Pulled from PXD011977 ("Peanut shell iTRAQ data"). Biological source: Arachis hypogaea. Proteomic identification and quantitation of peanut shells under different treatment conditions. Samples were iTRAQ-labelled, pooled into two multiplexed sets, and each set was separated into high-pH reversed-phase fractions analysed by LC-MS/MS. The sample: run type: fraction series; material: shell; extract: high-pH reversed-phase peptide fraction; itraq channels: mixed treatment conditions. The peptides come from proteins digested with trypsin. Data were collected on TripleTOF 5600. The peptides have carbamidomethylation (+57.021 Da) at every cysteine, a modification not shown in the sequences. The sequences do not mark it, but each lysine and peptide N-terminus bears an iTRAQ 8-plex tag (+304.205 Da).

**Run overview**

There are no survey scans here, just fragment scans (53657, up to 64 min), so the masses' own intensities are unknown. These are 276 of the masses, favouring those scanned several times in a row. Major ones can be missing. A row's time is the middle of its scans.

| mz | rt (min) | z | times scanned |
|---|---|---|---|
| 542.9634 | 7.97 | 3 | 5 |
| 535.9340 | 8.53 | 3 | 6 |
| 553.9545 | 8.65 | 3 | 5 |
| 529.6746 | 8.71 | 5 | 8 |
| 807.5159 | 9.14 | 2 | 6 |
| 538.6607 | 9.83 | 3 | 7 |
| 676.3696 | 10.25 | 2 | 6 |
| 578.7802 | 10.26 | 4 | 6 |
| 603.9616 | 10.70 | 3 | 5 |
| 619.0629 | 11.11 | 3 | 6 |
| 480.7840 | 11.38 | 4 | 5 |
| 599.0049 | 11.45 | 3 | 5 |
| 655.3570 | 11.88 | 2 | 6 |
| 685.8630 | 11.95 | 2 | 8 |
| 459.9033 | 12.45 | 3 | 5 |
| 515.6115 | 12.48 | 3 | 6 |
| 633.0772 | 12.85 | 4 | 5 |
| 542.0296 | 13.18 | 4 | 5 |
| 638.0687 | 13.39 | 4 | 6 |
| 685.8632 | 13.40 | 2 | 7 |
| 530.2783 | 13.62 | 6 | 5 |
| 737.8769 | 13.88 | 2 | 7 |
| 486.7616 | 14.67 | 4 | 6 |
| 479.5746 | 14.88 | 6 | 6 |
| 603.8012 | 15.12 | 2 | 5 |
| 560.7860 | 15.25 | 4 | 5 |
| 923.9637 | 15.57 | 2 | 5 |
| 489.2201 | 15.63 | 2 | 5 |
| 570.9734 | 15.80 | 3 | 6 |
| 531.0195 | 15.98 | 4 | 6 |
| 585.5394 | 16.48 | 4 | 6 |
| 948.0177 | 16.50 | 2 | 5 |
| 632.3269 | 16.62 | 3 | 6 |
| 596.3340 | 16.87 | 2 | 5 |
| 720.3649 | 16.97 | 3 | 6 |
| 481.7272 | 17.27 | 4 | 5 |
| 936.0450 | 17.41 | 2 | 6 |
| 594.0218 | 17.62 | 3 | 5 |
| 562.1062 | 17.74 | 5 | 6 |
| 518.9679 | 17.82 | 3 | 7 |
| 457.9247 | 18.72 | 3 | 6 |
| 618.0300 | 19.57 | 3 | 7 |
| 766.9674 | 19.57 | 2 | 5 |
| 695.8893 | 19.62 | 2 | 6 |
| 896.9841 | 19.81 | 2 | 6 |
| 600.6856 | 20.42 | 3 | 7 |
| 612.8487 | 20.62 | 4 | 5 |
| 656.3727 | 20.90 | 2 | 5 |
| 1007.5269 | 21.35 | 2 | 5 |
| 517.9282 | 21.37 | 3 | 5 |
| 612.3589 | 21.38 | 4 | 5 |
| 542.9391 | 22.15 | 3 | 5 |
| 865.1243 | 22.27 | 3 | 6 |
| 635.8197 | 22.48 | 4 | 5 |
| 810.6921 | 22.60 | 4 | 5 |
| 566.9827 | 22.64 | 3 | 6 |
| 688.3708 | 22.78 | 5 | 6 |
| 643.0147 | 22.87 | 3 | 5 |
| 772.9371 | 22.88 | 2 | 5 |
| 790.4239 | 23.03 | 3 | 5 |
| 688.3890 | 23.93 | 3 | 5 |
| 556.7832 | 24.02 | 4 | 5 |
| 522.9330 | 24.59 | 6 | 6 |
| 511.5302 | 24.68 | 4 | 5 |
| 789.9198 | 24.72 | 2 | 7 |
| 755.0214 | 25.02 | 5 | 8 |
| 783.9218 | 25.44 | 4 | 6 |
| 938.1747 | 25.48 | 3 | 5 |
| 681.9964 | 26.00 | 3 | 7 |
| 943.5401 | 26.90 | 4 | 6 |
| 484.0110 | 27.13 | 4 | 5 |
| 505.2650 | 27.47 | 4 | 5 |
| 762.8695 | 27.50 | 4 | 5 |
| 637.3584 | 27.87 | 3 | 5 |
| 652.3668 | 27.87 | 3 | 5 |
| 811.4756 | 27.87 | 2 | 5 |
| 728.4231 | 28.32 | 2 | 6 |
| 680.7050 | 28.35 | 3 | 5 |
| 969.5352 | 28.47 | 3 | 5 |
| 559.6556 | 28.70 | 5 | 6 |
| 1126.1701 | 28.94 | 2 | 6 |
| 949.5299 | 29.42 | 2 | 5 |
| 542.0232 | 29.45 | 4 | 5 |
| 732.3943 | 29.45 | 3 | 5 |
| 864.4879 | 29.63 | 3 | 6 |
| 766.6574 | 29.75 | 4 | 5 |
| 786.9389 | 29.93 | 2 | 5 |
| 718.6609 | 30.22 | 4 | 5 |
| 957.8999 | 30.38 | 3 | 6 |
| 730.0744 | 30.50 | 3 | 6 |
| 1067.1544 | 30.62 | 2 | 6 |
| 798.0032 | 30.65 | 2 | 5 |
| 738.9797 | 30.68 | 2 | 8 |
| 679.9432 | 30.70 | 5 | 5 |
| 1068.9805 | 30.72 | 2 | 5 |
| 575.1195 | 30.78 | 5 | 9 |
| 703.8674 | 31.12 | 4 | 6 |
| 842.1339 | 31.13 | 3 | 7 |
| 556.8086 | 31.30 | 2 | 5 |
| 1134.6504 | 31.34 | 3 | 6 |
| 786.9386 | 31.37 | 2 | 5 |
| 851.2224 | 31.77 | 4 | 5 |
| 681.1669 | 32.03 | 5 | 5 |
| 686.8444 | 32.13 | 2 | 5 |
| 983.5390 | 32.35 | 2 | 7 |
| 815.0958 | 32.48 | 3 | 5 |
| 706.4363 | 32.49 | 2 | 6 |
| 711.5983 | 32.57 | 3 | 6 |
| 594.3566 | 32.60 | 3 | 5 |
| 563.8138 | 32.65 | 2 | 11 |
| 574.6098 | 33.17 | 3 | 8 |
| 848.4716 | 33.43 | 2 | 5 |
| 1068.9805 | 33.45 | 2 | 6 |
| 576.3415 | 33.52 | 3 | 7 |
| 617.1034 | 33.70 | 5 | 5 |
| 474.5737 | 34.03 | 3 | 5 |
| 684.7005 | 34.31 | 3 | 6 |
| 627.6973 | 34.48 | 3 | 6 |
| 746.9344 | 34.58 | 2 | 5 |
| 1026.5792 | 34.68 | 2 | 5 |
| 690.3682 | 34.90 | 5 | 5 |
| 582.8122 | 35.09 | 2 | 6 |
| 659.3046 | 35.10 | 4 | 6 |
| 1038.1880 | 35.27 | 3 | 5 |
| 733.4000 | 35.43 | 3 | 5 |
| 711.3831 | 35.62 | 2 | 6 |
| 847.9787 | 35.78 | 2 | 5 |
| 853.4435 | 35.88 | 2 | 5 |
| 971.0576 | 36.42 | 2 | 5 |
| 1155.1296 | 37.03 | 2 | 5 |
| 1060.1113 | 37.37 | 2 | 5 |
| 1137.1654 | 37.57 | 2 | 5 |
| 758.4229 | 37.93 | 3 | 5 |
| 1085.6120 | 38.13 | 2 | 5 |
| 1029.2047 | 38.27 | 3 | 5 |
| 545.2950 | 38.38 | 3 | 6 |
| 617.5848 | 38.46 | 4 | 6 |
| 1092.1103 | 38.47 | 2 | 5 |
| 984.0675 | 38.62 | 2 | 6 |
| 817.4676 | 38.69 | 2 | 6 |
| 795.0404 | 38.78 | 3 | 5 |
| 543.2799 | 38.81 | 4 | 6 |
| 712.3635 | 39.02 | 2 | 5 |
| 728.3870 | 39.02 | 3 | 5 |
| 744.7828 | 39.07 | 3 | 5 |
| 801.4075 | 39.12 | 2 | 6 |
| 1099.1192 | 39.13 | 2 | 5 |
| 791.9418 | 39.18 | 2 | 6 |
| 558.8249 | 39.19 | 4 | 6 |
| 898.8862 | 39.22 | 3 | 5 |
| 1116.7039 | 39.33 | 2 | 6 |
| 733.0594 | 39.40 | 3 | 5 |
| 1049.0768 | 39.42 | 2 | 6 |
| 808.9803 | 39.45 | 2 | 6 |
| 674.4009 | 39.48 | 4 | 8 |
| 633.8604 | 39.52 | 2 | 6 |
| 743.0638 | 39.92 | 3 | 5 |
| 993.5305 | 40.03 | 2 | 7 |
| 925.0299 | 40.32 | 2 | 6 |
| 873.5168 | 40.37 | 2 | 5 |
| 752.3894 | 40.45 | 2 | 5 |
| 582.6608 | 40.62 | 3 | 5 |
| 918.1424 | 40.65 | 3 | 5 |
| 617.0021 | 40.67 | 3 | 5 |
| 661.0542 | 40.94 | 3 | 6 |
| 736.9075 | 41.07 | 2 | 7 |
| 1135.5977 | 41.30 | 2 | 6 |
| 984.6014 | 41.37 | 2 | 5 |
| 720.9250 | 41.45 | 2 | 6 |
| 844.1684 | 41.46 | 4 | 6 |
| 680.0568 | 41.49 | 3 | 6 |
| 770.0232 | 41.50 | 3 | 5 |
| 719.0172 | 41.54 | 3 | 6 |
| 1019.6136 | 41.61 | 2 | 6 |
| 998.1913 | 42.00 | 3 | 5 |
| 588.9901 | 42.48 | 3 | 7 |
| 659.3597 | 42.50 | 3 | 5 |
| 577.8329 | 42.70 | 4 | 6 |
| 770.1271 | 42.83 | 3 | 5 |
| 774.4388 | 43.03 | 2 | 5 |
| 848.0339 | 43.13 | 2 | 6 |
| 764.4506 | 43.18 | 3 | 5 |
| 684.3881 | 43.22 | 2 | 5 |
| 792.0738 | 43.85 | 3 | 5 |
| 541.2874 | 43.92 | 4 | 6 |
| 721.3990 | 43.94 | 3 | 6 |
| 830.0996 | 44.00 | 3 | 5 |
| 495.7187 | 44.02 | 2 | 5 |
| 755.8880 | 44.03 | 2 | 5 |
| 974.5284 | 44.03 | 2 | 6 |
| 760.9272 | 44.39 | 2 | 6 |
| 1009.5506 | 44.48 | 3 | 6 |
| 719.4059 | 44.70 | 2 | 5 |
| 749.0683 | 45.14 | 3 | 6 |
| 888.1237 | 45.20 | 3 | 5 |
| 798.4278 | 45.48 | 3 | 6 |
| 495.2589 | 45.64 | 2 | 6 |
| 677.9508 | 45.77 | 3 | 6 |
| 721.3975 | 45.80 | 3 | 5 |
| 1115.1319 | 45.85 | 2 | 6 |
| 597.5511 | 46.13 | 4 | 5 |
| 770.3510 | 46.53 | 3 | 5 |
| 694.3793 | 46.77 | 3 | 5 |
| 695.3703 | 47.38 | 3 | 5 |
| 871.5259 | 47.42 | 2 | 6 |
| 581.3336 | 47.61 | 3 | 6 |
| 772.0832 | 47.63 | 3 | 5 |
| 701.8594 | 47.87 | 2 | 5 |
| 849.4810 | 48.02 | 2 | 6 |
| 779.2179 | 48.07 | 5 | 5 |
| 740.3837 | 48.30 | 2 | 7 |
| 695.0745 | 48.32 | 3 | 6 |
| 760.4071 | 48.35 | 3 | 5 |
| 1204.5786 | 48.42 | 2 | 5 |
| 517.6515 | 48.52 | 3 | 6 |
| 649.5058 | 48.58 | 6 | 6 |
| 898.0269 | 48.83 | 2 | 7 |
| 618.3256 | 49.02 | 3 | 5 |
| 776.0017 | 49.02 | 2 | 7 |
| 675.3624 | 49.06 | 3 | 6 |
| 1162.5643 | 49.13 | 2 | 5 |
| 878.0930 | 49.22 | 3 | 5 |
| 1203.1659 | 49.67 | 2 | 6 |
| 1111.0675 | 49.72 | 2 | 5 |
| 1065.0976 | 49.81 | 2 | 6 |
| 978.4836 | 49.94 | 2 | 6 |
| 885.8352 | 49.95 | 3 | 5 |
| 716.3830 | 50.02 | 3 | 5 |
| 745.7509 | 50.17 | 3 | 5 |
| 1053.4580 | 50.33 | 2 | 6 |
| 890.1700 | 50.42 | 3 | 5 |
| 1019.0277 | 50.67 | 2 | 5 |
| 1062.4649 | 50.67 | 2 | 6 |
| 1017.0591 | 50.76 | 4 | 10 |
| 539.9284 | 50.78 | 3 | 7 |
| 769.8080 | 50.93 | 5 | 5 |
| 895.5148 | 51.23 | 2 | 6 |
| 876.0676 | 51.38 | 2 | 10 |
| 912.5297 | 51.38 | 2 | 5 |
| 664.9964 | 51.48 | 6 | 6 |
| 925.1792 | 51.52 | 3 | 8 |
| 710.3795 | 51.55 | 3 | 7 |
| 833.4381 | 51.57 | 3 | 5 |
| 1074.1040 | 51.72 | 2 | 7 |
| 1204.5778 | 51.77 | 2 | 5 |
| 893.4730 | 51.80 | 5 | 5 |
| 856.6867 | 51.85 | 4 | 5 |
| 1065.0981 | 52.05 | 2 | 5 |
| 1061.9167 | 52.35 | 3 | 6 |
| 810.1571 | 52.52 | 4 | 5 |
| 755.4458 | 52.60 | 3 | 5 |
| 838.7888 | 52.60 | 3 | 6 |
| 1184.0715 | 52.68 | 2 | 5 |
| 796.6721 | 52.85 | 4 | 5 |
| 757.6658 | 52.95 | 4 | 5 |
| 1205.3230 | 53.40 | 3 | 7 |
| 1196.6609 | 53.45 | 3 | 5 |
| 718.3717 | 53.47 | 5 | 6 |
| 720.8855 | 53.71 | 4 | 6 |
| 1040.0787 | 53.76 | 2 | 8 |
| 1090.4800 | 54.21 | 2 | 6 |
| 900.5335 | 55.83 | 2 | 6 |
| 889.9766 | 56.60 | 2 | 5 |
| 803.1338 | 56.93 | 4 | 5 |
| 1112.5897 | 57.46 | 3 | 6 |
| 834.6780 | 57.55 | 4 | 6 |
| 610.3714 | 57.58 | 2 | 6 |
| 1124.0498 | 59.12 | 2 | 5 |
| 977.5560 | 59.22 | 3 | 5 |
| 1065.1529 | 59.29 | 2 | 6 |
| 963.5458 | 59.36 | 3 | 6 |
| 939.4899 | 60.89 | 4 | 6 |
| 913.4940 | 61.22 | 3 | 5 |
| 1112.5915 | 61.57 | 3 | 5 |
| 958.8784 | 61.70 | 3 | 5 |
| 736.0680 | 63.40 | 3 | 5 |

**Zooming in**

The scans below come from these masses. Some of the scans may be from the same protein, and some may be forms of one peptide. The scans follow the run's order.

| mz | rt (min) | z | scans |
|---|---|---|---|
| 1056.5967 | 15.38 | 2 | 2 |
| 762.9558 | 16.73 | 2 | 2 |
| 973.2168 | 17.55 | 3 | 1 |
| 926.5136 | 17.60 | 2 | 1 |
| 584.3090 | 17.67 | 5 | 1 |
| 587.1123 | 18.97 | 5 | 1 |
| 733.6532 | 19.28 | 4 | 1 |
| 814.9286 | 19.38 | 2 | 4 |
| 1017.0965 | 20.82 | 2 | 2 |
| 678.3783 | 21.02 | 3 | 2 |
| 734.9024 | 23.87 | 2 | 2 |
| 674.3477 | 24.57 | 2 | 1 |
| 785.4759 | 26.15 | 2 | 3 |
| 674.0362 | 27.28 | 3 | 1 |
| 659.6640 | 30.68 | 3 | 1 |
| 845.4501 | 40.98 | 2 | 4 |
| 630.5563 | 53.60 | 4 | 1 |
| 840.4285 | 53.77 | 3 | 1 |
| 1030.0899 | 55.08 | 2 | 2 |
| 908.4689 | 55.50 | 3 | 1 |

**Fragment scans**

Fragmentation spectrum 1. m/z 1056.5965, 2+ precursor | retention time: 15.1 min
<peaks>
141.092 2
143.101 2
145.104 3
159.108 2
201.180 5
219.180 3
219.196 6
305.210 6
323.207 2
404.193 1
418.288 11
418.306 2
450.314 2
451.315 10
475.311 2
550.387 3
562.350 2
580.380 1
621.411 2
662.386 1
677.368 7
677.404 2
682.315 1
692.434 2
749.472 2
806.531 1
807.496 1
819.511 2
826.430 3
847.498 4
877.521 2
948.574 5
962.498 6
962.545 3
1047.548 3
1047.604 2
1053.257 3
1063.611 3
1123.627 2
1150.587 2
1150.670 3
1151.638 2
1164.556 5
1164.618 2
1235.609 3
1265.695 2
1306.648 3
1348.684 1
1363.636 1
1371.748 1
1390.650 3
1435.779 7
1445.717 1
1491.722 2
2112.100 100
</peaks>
Match: LGSDGLDSDAAGGAAVK
Est. probability: 0.99
Source protein: Pro-apoptotic serine protease NMA111 (Ahy_A03g011350, A0A445DQH7)
Identified fragments: {"cleaved tag": 305.210, "y1": 451.315, "b2": 475.311, "y2": 550.387, "b3": 562.350, "b4": 677.368, "y5": 749.472, "b6": 847.498, "y8": 948.574, "b7": 962.498, "prec-H2O 2+": 1047.548, "y9": 1063.611, "b9": 1164.556, "b10": 1235.609, "b11": 1306.648, "y13": 1435.779, "b14": 1491.722}

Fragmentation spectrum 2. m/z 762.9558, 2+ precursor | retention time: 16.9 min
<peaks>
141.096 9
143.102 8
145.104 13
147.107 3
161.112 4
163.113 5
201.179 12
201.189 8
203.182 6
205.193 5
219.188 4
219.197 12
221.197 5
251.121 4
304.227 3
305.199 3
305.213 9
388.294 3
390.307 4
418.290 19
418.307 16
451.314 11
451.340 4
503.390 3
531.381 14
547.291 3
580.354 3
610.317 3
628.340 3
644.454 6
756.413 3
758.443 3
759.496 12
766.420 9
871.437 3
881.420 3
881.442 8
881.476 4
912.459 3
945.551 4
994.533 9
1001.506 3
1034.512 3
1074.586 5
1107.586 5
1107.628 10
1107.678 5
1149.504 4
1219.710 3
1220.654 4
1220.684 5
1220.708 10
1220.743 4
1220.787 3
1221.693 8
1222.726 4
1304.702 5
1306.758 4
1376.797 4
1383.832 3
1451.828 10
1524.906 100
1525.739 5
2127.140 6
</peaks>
Match: ILIDGEEK
Est. probability: 0.99
Source protein: Calnexin homolog (Ahy_A03g012339, A0A445DT61)
Identified fragments: {"a1": 390.307, "b1": 418.290, "y1": 451.314, "a2": 503.390, "b2": 531.381, "y2": 580.354, "b3": 644.454, "b4": 759.496, "y4": 766.420, "y5": 881.442, "b6": 945.551, "y6": 994.533, "b7": 1074.586, "y7": 1107.628, "prec": 1524.906}

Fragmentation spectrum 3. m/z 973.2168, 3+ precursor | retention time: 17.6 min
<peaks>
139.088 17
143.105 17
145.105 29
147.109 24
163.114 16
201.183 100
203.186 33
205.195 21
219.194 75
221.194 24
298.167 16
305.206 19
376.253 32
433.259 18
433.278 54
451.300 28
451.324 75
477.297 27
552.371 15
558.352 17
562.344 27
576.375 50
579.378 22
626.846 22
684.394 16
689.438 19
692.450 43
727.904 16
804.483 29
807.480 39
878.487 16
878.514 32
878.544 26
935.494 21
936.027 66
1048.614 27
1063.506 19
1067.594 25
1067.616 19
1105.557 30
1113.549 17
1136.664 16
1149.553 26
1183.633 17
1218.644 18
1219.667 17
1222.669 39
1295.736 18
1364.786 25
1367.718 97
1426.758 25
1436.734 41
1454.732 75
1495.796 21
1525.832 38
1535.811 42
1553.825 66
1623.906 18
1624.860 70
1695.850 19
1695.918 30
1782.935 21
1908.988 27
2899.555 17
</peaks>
Match: QKEEEDSVAASSGLADLQK
Est. probability: 0.99
Source protein: Calnexin homolog (Ahy_A03g012339, A0A445DT61)
Identified fragments: {"b1": 433.278, "y1": 451.324, "y2-NH3": 562.344, "y2": 579.378, "b5 2+": 626.846, "y3": 692.450, "y4": 807.480, "y5": 878.514, "b12 2+": 935.494, "y7": 1048.614, "b16 2+": 1113.549, "y11": 1364.786, "b6": 1367.718, "a7": 1426.758, "b7-H2O": 1436.734, "b7": 1454.732, "a8": 1525.832, "b8-H2O": 1535.811, "b8": 1553.825, "b9": 1624.860, "b10": 1695.918, "b11": 1782.935, "b13-H2O": 1908.988}

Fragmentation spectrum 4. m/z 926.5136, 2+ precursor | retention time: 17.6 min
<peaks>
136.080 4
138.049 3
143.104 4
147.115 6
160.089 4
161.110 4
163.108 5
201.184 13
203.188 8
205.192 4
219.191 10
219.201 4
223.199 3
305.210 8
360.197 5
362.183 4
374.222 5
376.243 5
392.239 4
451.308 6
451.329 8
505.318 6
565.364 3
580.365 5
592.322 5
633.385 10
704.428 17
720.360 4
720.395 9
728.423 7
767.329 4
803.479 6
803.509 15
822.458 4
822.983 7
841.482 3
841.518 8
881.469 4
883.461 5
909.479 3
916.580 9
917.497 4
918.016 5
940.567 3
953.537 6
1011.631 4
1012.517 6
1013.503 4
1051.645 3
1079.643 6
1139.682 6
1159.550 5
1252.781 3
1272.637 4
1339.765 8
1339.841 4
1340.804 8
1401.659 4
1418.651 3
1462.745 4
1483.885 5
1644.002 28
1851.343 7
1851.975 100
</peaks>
Match: GTEQYEFIEK
Est. probability: 0.90
Source protein: Purple acid phosphatase (Ahy_B03g062693, A0A444ZV18)
Identified fragments: {"cleaved tag": 305.210, "y2": 580.365, "b3": 592.322, "b4": 720.395, "b5": 883.461, "prec-H2O 2+": 917.497, "b7": 1159.550, "b8": 1272.637, "b9": 1401.659}

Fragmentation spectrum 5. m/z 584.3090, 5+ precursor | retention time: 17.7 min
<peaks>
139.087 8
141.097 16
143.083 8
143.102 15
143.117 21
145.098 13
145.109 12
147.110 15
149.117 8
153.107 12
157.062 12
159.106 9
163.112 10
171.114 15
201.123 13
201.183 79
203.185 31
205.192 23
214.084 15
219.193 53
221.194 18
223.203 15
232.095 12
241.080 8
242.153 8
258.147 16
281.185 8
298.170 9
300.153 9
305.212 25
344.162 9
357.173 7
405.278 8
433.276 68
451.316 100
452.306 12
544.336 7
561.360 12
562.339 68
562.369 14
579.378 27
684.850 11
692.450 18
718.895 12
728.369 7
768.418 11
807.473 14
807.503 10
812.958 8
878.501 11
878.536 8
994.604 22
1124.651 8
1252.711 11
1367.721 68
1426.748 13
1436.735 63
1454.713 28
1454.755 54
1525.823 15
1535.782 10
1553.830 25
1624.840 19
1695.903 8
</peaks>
Same neutral mass as scan 3, at another charge and at about the same time. The peaks in common include that scan's b7, b8, b9, b10, y1, y2, y3 and y4.
Match: QKEEEDSVAASSGLADLQK
Est. probability: 0.99
Source protein: Calnexin homolog (Ahy_A03g012339, A0A445DT61)
Identified fragments: {"int AA": 143.083, "int VA-CO": 143.117, "int VA": 171.114, "int SSG": 232.095, "int SVA": 258.147, "int LAD": 300.153, "cleaved tag": 305.212, "a1": 405.278, "b1": 433.276, "y1": 451.316, "b4 2+": 562.339, "y2": 579.378, "y3": 692.450, "b8-H2O 2+": 768.418, "y4": 807.473, "y5": 878.536, "b3": 994.604, "b5": 1252.711, "b6": 1367.721, "b7-H2O": 1436.735, "b7": 1454.755, "a8": 1525.823, "b8": 1553.830, "b9": 1624.840, "b10": 1695.903}

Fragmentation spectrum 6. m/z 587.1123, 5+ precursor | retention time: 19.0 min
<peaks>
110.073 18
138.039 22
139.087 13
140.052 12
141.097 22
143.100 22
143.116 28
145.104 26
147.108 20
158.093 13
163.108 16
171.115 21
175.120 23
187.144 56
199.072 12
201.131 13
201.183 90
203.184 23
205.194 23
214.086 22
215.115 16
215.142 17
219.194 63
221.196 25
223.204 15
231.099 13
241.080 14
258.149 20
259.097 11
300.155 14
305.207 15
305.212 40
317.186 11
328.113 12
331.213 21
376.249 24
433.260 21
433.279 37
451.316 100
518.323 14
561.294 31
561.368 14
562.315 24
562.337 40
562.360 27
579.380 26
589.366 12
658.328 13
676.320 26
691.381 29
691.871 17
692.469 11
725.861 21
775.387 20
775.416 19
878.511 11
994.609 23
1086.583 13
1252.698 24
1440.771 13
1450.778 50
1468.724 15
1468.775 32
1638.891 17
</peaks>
Match: QKEEEESVAASSGLADLQK
Est. probability: 0.99
Source protein: a variant or close relative of Calnexin homolog (Ahy_A03g012339, A0A445DT61)
Identified fragments: {"int SVA": 258.149, "int LAD": 300.155, "cleaved tag": 305.212, "b1": 433.279, "y1": 451.316, "y2-H2O": 561.368, "b4 2+": 562.337, "y2-NH3": 562.360, "y2": 579.380, "b6 2+": 691.381, "y3": 692.469, "b8-H2O 2+": 775.416, "y5": 878.511, "b3": 994.609, "b5": 1252.698, "b7-H2O": 1450.778, "b7": 1468.775, "b9": 1638.891}

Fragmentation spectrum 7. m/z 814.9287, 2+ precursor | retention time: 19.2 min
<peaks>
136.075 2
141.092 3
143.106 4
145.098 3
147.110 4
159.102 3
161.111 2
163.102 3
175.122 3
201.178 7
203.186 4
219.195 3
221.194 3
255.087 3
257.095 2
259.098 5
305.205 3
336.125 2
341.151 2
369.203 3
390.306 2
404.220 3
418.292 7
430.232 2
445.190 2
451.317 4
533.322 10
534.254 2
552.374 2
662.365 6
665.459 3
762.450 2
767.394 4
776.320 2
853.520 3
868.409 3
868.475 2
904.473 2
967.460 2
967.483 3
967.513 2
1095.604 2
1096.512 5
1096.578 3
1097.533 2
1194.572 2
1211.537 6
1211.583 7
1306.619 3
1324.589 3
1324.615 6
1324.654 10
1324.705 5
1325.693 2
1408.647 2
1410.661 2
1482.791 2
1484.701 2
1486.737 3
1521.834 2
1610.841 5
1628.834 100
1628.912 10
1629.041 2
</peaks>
Match: IDEVTFSETQR
Est. probability: 0.99
Source protein: BED-type domain-containing protein (Ahy_A01g001245, A0A445EMG9)
Identified fragments: {"y1": 175.122, "a1": 390.306, "y3": 404.220, "b1": 418.292, "b2": 533.322, "b3": 662.365, "y7": 868.409, "y8": 967.483, "y9": 1096.512, "b7": 1096.578, "y10": 1211.537, "prec": 1628.834}

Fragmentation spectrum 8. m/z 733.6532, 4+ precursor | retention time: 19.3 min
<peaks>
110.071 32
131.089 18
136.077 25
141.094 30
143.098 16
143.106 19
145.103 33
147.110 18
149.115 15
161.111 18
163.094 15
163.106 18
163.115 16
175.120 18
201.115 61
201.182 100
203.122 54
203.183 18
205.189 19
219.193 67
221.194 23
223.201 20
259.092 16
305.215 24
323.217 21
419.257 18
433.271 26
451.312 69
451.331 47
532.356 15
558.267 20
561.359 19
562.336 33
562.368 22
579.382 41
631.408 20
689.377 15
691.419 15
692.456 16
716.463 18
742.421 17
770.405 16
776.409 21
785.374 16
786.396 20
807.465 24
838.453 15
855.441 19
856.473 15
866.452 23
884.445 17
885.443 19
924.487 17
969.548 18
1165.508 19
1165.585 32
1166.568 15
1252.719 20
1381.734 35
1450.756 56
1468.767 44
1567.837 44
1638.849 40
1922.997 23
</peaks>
Same neutral mass as scan 6, in a different charge state and at about the same time. The peaks in common include that scan's b1, b4 2+, b5, b7, y1, y2 and y3.
Match: QKEEEESVAASSGLADLQK
Est. probability: 0.99
Source protein: a variant or close relative of Calnexin homolog (Ahy_A03g012339, A0A445DT61)
Identified fragments: {"b1": 433.271, "y1": 451.312, "b4 2+": 562.336, "y2": 579.382, "y3": 692.456, "b5": 1252.719, "b6": 1381.734, "b7-H2O": 1450.756, "b7": 1468.767, "b8": 1567.837, "b9": 1638.849, "b13-H2O": 1922.997}

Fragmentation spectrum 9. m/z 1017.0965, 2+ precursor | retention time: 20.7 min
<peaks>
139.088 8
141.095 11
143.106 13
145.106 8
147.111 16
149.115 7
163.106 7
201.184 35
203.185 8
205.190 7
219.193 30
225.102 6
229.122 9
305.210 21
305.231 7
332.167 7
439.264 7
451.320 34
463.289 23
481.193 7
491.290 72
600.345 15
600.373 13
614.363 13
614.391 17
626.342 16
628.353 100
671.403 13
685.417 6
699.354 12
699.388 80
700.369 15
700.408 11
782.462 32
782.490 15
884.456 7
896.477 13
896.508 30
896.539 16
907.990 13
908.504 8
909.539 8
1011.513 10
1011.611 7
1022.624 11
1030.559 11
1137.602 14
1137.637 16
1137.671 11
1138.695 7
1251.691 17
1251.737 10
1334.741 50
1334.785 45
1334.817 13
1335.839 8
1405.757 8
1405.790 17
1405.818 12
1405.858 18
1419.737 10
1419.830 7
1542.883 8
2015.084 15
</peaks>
Match: WHAPLIDNPAYK
Est. probability: 0.99
Source protein: Calnexin homolog (Ahy_A03g012339, A0A445DT61)
Identified fragments: {"y1": 451.320, "a1": 463.289, "b1": 491.290, "a2": 600.345, "y2": 614.391, "b8 2+": 626.342, "b2": 628.353, "a3": 671.403, "y3": 685.417, "b3": 699.388, "y4": 782.462, "y5": 896.508, "b5": 909.539, "b6": 1022.624, "b7": 1137.637, "b8": 1251.691, "y9": 1334.741, "y10": 1405.790, "y11": 1542.883}

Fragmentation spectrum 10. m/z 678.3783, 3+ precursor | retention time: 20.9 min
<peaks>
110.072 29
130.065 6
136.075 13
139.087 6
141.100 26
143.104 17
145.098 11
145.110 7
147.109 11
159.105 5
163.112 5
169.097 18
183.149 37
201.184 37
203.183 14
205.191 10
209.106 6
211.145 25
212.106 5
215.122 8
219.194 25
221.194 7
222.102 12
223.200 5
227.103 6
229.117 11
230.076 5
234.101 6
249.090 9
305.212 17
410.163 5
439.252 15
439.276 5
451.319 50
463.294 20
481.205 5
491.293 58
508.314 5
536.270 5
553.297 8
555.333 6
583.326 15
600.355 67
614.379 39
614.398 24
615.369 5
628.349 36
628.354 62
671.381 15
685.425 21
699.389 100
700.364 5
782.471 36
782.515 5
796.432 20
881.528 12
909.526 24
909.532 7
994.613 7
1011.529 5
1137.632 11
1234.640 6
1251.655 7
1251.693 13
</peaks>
The same neutral mass as scan 9, at another charge and at about the same time. Recurring here: that scan's b3, b5, b7, b8, y1, y2, y3 and y4.
Match: WHAPLIDNPAYK
Est. probability: 0.99
Source protein: Calnexin homolog (Ahy_A03g012339, A0A445DT61)
Identified fragments: {"H immonium": 110.072, "Y immonium": 136.075, "int AP": 169.097, "int PL-CO": 183.149, "int PL": 211.145, "int ID": 229.117, "int DN": 230.076, "cleaved tag": 305.212, "int PLID": 439.252, "y1": 451.319, "a1": 463.294, "b1": 491.293, "int PLIDN": 553.297, "a2": 600.355, "y2": 614.379, "b2": 628.349, "a3": 671.381, "y3": 685.425, "b3": 699.389, "y4": 782.471, "b4": 796.432, "a5": 881.528, "b5": 909.526, "y6": 1011.529, "b7": 1137.632, "b8-NH3": 1234.640, "b8": 1251.693}

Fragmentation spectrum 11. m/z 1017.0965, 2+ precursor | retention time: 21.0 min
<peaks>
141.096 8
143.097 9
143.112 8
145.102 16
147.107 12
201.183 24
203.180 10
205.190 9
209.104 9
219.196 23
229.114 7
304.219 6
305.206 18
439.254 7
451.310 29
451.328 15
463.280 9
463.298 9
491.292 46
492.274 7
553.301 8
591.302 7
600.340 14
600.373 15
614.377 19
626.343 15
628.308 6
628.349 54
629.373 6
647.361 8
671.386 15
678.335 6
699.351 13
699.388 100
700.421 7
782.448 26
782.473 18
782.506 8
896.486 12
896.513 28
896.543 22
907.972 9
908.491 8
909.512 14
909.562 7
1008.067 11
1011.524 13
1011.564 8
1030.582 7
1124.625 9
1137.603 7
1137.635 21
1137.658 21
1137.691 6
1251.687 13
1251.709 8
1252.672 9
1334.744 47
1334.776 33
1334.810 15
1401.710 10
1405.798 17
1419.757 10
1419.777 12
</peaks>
Same precursor as scan 9 and at about the same time. Recurring here: scan 9's b3, b7, b8, b8 2+, y2, y4, y5 and y10.
Match: WHAPLIDNPAYK
Est. probability: 0.99
Source protein: Calnexin homolog (Ahy_A03g012339, A0A445DT61)
Identified fragments: {"int HA": 209.104, "int PLID": 439.254, "a1": 463.298, "b1": 491.292, "int PLIDN": 553.301, "y2": 614.377, "b8 2+": 626.343, "b2": 628.349, "a3": 671.386, "b3": 699.388, "y4": 782.473, "y5": 896.513, "b5": 909.512, "prec-H2O 2+": 1008.067, "y7": 1124.625, "b7": 1137.635, "b8": 1251.687, "y9": 1334.776, "y10": 1405.798, "b10": 1419.777}

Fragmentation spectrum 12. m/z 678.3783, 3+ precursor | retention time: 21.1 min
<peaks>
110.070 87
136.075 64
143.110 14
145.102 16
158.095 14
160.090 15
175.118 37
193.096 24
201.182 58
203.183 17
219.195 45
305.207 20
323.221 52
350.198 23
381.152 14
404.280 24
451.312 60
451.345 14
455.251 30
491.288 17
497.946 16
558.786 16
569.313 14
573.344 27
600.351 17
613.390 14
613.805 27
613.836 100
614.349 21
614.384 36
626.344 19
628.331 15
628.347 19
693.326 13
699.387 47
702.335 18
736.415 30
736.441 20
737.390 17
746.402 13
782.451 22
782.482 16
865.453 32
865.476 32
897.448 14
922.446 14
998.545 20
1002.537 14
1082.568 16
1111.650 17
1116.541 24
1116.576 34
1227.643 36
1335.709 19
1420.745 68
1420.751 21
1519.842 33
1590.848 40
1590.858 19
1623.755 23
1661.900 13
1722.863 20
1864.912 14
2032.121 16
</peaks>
Same precursor as scan 10 and at about the same time. Recurring here: scan 10's b1, b2, b3, y1, y2 and y4.
Match: WHAPLIDNPAYK
Est. probability: 0.99
Source protein: Calnexin homolog (Ahy_A03g012339, A0A445DT61)
Identified fragments: {"H immonium": 110.070, "Y immonium": 136.075, "b3 2+": 350.198, "y1": 451.312, "b1": 491.288, "b7 2+": 569.313, "a2": 600.351, "y2": 614.384, "b8 2+": 626.344, "b2": 628.347, "b3": 699.387, "y4": 782.482}

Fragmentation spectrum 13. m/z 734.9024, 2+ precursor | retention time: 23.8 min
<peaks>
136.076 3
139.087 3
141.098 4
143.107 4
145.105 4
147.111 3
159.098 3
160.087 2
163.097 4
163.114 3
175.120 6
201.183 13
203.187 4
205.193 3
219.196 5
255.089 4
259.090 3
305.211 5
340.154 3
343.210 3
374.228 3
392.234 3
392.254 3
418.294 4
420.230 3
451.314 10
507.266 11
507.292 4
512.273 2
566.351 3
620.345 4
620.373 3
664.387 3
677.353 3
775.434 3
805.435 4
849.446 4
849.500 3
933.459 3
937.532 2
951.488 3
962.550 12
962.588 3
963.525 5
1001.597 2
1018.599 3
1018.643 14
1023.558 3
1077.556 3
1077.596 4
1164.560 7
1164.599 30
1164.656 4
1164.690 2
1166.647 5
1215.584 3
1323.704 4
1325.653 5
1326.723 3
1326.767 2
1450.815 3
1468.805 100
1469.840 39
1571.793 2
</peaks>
Match: SDIGQFAASIR
Est. probability: 0.99
Source protein: Large ribosomal subunit protein uL6c (Ahy_B02g060422, A0A445AIG8)
Identified fragments: {"y1": 175.120, "cleaved tag": 305.211, "b2": 507.266, "b3": 620.345, "y6": 664.387, "b5": 805.435, "y8": 849.446, "y9": 962.550, "b7": 1023.558, "y10": 1077.556, "b9-NH3": 1164.599, "prec": 1468.805}

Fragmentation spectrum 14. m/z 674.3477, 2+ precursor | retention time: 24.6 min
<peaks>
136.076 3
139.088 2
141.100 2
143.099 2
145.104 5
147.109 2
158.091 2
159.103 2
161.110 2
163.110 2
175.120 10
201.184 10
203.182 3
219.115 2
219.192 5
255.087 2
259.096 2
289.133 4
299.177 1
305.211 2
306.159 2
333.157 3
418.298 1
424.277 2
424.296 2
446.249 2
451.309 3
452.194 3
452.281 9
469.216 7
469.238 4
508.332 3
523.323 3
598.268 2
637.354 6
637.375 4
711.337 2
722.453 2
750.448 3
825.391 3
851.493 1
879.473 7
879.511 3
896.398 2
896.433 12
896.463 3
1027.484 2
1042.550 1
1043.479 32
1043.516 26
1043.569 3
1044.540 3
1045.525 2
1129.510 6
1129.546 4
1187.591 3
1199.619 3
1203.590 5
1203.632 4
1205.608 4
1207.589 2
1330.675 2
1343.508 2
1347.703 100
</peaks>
Match: FANIEYMR
Est. probability: 0.99
Source protein: Aminotransferase class I/classII large domain-containing protein (Ahy_A03g011763, A0A445DRP2)
Identified fragments: {"Y immonium": 136.076, "y1-NH3": 158.091, "y1": 175.120, "y2-NH3": 289.133, "cleaved tag": 305.211, "y2": 306.159, "y3-NH3": 452.194, "b1": 452.281, "y3": 469.216, "b2": 523.323, "y4": 598.268, "b3": 637.354, "y5": 711.337, "a4": 722.453, "b4": 750.448, "y6": 825.391, "a5": 851.493, "b5": 879.473, "y7": 896.433, "b6": 1042.550, "prec": 1347.703}

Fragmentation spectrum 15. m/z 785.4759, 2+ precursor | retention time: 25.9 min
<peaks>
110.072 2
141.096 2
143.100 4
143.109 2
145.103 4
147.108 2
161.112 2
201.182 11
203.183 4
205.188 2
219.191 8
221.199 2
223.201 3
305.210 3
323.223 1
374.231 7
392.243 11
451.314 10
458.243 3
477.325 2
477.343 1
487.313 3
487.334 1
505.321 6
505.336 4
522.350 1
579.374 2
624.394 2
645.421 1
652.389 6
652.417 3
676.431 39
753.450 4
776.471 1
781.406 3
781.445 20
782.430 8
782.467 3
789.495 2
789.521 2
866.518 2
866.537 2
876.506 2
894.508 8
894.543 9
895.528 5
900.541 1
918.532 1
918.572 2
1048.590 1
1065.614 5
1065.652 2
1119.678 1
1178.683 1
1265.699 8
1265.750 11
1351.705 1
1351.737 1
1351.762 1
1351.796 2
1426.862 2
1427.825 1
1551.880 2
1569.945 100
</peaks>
Match: SIFEIPGAK
Est. probability: 0.99
Source protein: Aminotransferase class I/classII large domain-containing protein (Ahy_A03g011763, A0A445DRP2)
Identified fragments: {"cleaved tag": 305.210, "b1": 392.243, "y1": 451.314, "a2": 477.325, "b2-H2O": 487.313, "b2": 505.321, "y2": 522.350, "y3": 579.374, "a3": 624.394, "b3": 652.389, "y4": 676.431, "prec-H2O 2+": 776.471, "b4": 781.445, "y5": 789.521, "a5": 866.518, "b5-H2O": 876.506, "b5": 894.508, "y6-H2O": 900.541, "y6": 918.572, "b7": 1048.590, "y7": 1065.614, "y8": 1178.683}

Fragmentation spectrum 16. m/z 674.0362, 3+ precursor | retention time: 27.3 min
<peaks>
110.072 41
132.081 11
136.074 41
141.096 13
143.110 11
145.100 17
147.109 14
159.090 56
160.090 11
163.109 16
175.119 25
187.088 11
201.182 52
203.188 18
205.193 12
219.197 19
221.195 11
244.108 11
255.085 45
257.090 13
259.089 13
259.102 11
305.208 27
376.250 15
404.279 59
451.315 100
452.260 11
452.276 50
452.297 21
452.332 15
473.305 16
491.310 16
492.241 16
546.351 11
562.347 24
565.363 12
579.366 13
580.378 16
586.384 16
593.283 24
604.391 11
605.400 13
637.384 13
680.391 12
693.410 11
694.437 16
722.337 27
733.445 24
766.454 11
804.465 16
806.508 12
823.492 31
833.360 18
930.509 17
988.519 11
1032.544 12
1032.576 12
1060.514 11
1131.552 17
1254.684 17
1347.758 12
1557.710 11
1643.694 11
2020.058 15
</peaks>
Match: unknown

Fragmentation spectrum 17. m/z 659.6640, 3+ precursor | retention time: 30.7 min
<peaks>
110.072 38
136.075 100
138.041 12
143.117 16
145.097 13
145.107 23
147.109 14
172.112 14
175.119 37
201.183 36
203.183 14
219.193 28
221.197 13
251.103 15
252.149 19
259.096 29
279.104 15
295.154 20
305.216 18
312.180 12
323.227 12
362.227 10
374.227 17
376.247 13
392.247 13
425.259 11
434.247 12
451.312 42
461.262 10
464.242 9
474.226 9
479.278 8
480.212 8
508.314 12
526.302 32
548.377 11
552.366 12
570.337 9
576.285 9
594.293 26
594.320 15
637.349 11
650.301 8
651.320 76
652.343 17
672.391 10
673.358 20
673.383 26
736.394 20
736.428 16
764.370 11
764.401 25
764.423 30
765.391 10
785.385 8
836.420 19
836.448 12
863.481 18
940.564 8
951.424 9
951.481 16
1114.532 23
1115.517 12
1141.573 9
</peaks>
Match: SSDGLVYDYFTIHR
Est. probability: 0.99
Source protein: a variant or close relative of Purple acid phosphatase (Ahy_B03g062693, A0A444ZV18)
Identified fragments: {"H immonium": 110.072, "Y immonium": 136.075, "y1": 175.119, "y2-NH3": 295.154, "cleaved tag": 305.216, "y2": 312.180, "b1": 392.247, "y3": 425.259, "b2-H2O": 461.262, "b2": 479.278, "y4": 526.302, "b3-H2O": 576.285, "b3": 594.293, "b4": 651.320, "y5": 673.383, "b5": 764.401, "y6": 836.448, "b6": 863.481, "y7": 951.481, "y8": 1114.532, "b8": 1141.573}

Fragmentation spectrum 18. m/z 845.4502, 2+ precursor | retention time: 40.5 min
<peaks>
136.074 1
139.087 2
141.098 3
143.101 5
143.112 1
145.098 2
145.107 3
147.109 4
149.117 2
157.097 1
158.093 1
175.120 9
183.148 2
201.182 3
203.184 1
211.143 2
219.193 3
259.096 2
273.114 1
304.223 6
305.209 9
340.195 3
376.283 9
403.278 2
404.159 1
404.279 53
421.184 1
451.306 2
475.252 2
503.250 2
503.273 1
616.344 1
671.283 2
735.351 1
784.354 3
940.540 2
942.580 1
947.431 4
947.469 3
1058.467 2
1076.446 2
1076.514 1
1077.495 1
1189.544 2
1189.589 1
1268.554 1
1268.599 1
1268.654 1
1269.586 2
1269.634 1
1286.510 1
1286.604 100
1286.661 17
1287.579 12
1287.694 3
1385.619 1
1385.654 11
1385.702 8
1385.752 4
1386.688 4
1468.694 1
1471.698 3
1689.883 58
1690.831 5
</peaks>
Match: VPLEYISYMDR
Est. probability: 0.99
Source protein: Pro-apoptotic serine protease NMA111 (Ahy_A03g011350, A0A445DQH7)
Identified fragments: {"Y immonium": 136.074, "y1-NH3": 158.093, "y1": 175.120, "int PL-CO": 183.148, "int PL": 211.143, "y2-NH3": 273.114, "cleaved tag": 305.209, "a1": 376.283, "y3-NH3": 404.159, "b1": 404.279, "y3": 421.184, "int PLEY": 503.250, "y5": 671.283, "y6": 784.354, "y7": 947.431, "y8-H2O": 1058.467, "y9": 1189.544, "y10-H2O": 1268.599, "y10-NH3": 1269.586, "y10": 1286.604, "prec": 1689.883}

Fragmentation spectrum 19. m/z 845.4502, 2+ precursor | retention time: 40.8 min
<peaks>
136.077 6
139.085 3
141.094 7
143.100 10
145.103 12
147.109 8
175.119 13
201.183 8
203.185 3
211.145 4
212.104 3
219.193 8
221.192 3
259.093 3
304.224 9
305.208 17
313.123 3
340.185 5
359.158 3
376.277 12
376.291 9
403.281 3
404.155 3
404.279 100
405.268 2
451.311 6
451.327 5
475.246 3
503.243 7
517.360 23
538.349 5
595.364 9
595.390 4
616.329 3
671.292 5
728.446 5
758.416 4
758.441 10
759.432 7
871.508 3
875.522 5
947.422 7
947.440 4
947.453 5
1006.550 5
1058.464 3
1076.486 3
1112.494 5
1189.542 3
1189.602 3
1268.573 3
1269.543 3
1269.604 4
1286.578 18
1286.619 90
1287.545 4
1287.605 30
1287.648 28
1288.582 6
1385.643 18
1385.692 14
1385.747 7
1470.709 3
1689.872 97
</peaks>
The same precursor as scan 18 and at about the same time. Shared peaks include that scan's b1, y1, y5, y7, y9 and y10.
Match: VPLEYISYMDR
Est. probability: 0.99
Source protein: Pro-apoptotic serine protease NMA111 (Ahy_A03g011350, A0A445DQH7)
Identified fragments: {"Y immonium": 136.077, "y1": 175.119, "int PLE": 340.185, "a1": 376.291, "y3-NH3": 404.155, "b1": 404.279, "int PLEYI": 616.329, "y5": 671.292, "y7": 947.422, "y8-H2O": 1058.464, "y8": 1076.486, "y9": 1189.542, "y10-H2O": 1268.573, "y10-NH3": 1269.604, "y10": 1286.619, "prec": 1689.872}

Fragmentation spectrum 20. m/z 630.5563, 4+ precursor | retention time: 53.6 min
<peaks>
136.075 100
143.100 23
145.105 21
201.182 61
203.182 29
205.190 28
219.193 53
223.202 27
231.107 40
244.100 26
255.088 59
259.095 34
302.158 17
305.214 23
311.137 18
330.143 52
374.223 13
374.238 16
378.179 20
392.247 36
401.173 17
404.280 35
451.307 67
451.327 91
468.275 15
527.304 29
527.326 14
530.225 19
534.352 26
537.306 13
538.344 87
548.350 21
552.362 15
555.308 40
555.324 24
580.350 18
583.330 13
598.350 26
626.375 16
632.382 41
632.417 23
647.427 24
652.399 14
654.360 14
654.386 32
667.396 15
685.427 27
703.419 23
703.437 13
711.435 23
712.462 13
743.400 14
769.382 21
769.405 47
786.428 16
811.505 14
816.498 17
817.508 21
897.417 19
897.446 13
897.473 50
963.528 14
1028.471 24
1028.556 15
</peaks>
Match: SYVDQMVTEAQDYFSK
Est. probability: 0.99
Source protein: sterol 14alpha-demethylase (Ahy_B02g057942, A0A445ADB7)
Identified fragments: {"Y immonium": 136.075, "cleaved tag": 305.214, "b1": 392.247, "y1": 451.327, "a2": 527.304, "b2-H2O": 537.306, "y2": 538.344, "b2": 555.308, "a3": 626.375, "b3": 654.386, "y3-H2O": 667.396, "y3": 685.427, "b4": 769.405, "b5": 897.473, "y5": 963.528}

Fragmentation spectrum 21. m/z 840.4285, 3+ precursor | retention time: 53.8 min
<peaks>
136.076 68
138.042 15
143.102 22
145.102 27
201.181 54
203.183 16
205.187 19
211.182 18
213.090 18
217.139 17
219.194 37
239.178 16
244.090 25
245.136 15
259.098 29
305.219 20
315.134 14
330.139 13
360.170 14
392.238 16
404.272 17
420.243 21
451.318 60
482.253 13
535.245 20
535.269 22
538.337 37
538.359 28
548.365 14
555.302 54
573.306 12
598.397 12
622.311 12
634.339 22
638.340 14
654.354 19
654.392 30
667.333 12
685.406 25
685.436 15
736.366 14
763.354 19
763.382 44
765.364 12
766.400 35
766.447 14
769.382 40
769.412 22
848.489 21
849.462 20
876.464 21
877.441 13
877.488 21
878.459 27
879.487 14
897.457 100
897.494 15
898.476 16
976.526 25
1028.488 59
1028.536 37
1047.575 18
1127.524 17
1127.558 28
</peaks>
The same neutral mass as scan 20, in a different charge state and at about the same time. Shared peaks include scan 20's b1, b2, b4, b5 and y1.
Match: SYVDQMVTEAQDYFSK
Est. probability: 0.99
Source protein: sterol 14alpha-demethylase (Ahy_B02g057942, A0A445ADB7)
Identified fragments: {"Y immonium": 136.076, "b1": 392.238, "y1": 451.318, "y5 2+": 482.253, "y2": 538.359, "b2": 555.302, "y3": 685.406, "b4": 769.412, "y4": 848.489, "b5": 897.457, "b6": 1028.488, "b7": 1127.558}

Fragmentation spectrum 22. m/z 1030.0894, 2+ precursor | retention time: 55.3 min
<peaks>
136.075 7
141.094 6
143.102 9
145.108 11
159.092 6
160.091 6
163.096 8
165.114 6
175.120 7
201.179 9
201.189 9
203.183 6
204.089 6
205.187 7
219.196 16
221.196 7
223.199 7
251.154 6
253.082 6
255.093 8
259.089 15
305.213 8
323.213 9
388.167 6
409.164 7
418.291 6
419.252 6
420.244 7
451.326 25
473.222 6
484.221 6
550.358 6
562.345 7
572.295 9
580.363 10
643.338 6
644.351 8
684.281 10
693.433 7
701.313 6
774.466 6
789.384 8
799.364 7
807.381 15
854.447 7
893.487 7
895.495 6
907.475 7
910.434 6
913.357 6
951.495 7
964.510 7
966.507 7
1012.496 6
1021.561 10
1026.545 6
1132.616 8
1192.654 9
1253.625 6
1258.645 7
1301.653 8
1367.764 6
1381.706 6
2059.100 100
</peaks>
Match: NSWDVFAEILEK
Est. probability: 0.99
Source protein: Aminotransferase class I/classII large domain-containing protein (Ahy_A03g011763, A0A445DRP2)
Identified fragments: {"W immonium": 159.092, "cleaved tag": 305.213, "b1": 419.252, "y1": 451.326, "y2-H2O": 562.345, "y2": 580.363, "y3": 693.433, "b4-H2O": 789.384, "b4": 807.381, "prec-NH3 2+": 1021.561, "b8": 1253.625, "y9": 1367.764}

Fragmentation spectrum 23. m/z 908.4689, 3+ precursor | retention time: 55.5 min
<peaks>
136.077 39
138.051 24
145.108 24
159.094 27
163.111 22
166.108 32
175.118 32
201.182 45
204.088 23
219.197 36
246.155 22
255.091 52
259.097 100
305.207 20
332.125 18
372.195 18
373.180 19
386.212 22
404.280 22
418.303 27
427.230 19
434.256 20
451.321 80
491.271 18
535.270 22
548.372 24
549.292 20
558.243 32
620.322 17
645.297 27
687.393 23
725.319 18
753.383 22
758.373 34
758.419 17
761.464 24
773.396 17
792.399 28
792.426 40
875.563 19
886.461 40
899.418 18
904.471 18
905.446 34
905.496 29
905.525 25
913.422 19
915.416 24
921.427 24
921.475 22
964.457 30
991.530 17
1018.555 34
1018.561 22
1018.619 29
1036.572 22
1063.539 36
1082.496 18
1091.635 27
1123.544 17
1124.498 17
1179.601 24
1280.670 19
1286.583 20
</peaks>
Match: DNGSIIIFDSAYAMYISGDNPR
Est. probability: 0.90
Source protein: Aminotransferase class I/classII large domain-containing protein (Ahy_A03g011763, A0A445DRP2)
Identified fragments: {"Y immonium": 136.077, "y1": 175.118, "y3": 386.212, "y6": 645.297, "y7": 758.373, "b5-H2O": 773.396, "y8": 921.427, "y11": 1286.583}

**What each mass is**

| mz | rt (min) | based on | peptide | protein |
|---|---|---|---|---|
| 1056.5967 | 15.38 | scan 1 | LGSDGLDSDAAGGAAVK | Pro-apoptotic serine protease NMA111 (A0A445DQH7) |
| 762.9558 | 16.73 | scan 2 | ILIDGEEK | Calnexin homolog (A0A445DT61) |
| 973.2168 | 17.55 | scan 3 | QKEEEDSVAASSGLADLQK | Calnexin homolog (A0A445DT61) |
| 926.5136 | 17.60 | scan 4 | GTEQYEFIEK | Purple acid phosphatase (A0A444ZV18) |
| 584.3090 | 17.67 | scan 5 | QKEEEDSVAASSGLADLQK | Calnexin homolog (A0A445DT61) |
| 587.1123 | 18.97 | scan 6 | QKEEEESVAASSGLADLQK | a variant or close relative of Calnexin homolog (A0A445DT61) |
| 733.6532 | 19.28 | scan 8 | QKEEEESVAASSGLADLQK | a variant or close relative of Calnexin homolog (A0A445DT61) |
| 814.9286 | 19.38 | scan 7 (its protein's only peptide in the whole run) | IDEVTFSETQR | BED-type domain-containing protein (A0A445EMG9) (rests on one peptide) |
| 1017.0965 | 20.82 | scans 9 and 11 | WHAPLIDNPAYK | Calnexin homolog (A0A445DT61) |
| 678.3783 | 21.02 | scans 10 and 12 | WHAPLIDNPAYK | Calnexin homolog (A0A445DT61) |
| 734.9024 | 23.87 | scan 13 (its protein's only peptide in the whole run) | SDIGQFAASIR | Large ribosomal subunit protein uL6c (A0A445AIG8) (rests on one peptide) |
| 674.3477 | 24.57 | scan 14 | FANIEYMR | Aminotransferase class I/classII large domain-containing protein (A0A445DRP2) |
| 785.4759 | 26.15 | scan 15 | SIFEIPGAK | Aminotransferase class I/classII large domain-containing protein (A0A445DRP2) |
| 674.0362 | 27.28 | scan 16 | not assigned | - |
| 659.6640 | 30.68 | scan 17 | SSDGLVYDYFTIHR | a variant or close relative of Purple acid phosphatase (A0A444ZV18) |
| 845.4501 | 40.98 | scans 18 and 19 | VPLEYISYMDR | Pro-apoptotic serine protease NMA111 (A0A445DQH7) |
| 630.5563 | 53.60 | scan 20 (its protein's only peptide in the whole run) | SYVDQMVTEAQDYFSK | sterol 14alpha-demethylase (A0A445ADB7) (rests on one peptide) |
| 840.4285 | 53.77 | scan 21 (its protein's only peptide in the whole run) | SYVDQMVTEAQDYFSK | sterol 14alpha-demethylase (A0A445ADB7) (rests on one peptide) |
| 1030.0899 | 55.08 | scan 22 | NSWDVFAEILEK | Aminotransferase class I/classII large domain-containing protein (A0A445DRP2) |
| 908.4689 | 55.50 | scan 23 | DNGSIIIFDSAYAMYISGDNPR | Aminotransferase class I/classII large domain-containing protein (A0A445DRP2) |

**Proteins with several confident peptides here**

- Scans 1, 18 and 19: 2 peptides of Pro-apoptotic serine protease NMA111 (Ahy_A03g011350, A0A445DQH7). These scans cover residues 9-25 and 458-468 of its 1113 residues.
- Scans 2, 3, 5, 6, 8, 9, 10, 11 and 12: 4 peptides of Calnexin homolog (Ahy_A03g012339, A0A445DT61) or of its close relatives.
- Scans 4 and 17: 2 peptides of Purple acid phosphatase (Ahy_B03g062693, A0A444ZV18) or of its close relatives.
- Scans 14, 15, 22 and 23: 4 peptides of Aminotransferase class I/classII large domain-containing protein (Ahy_A03g011763, A0A445DRP2). These scans cover residues 209-216, 263-293 and 407-418 of its 460 residues.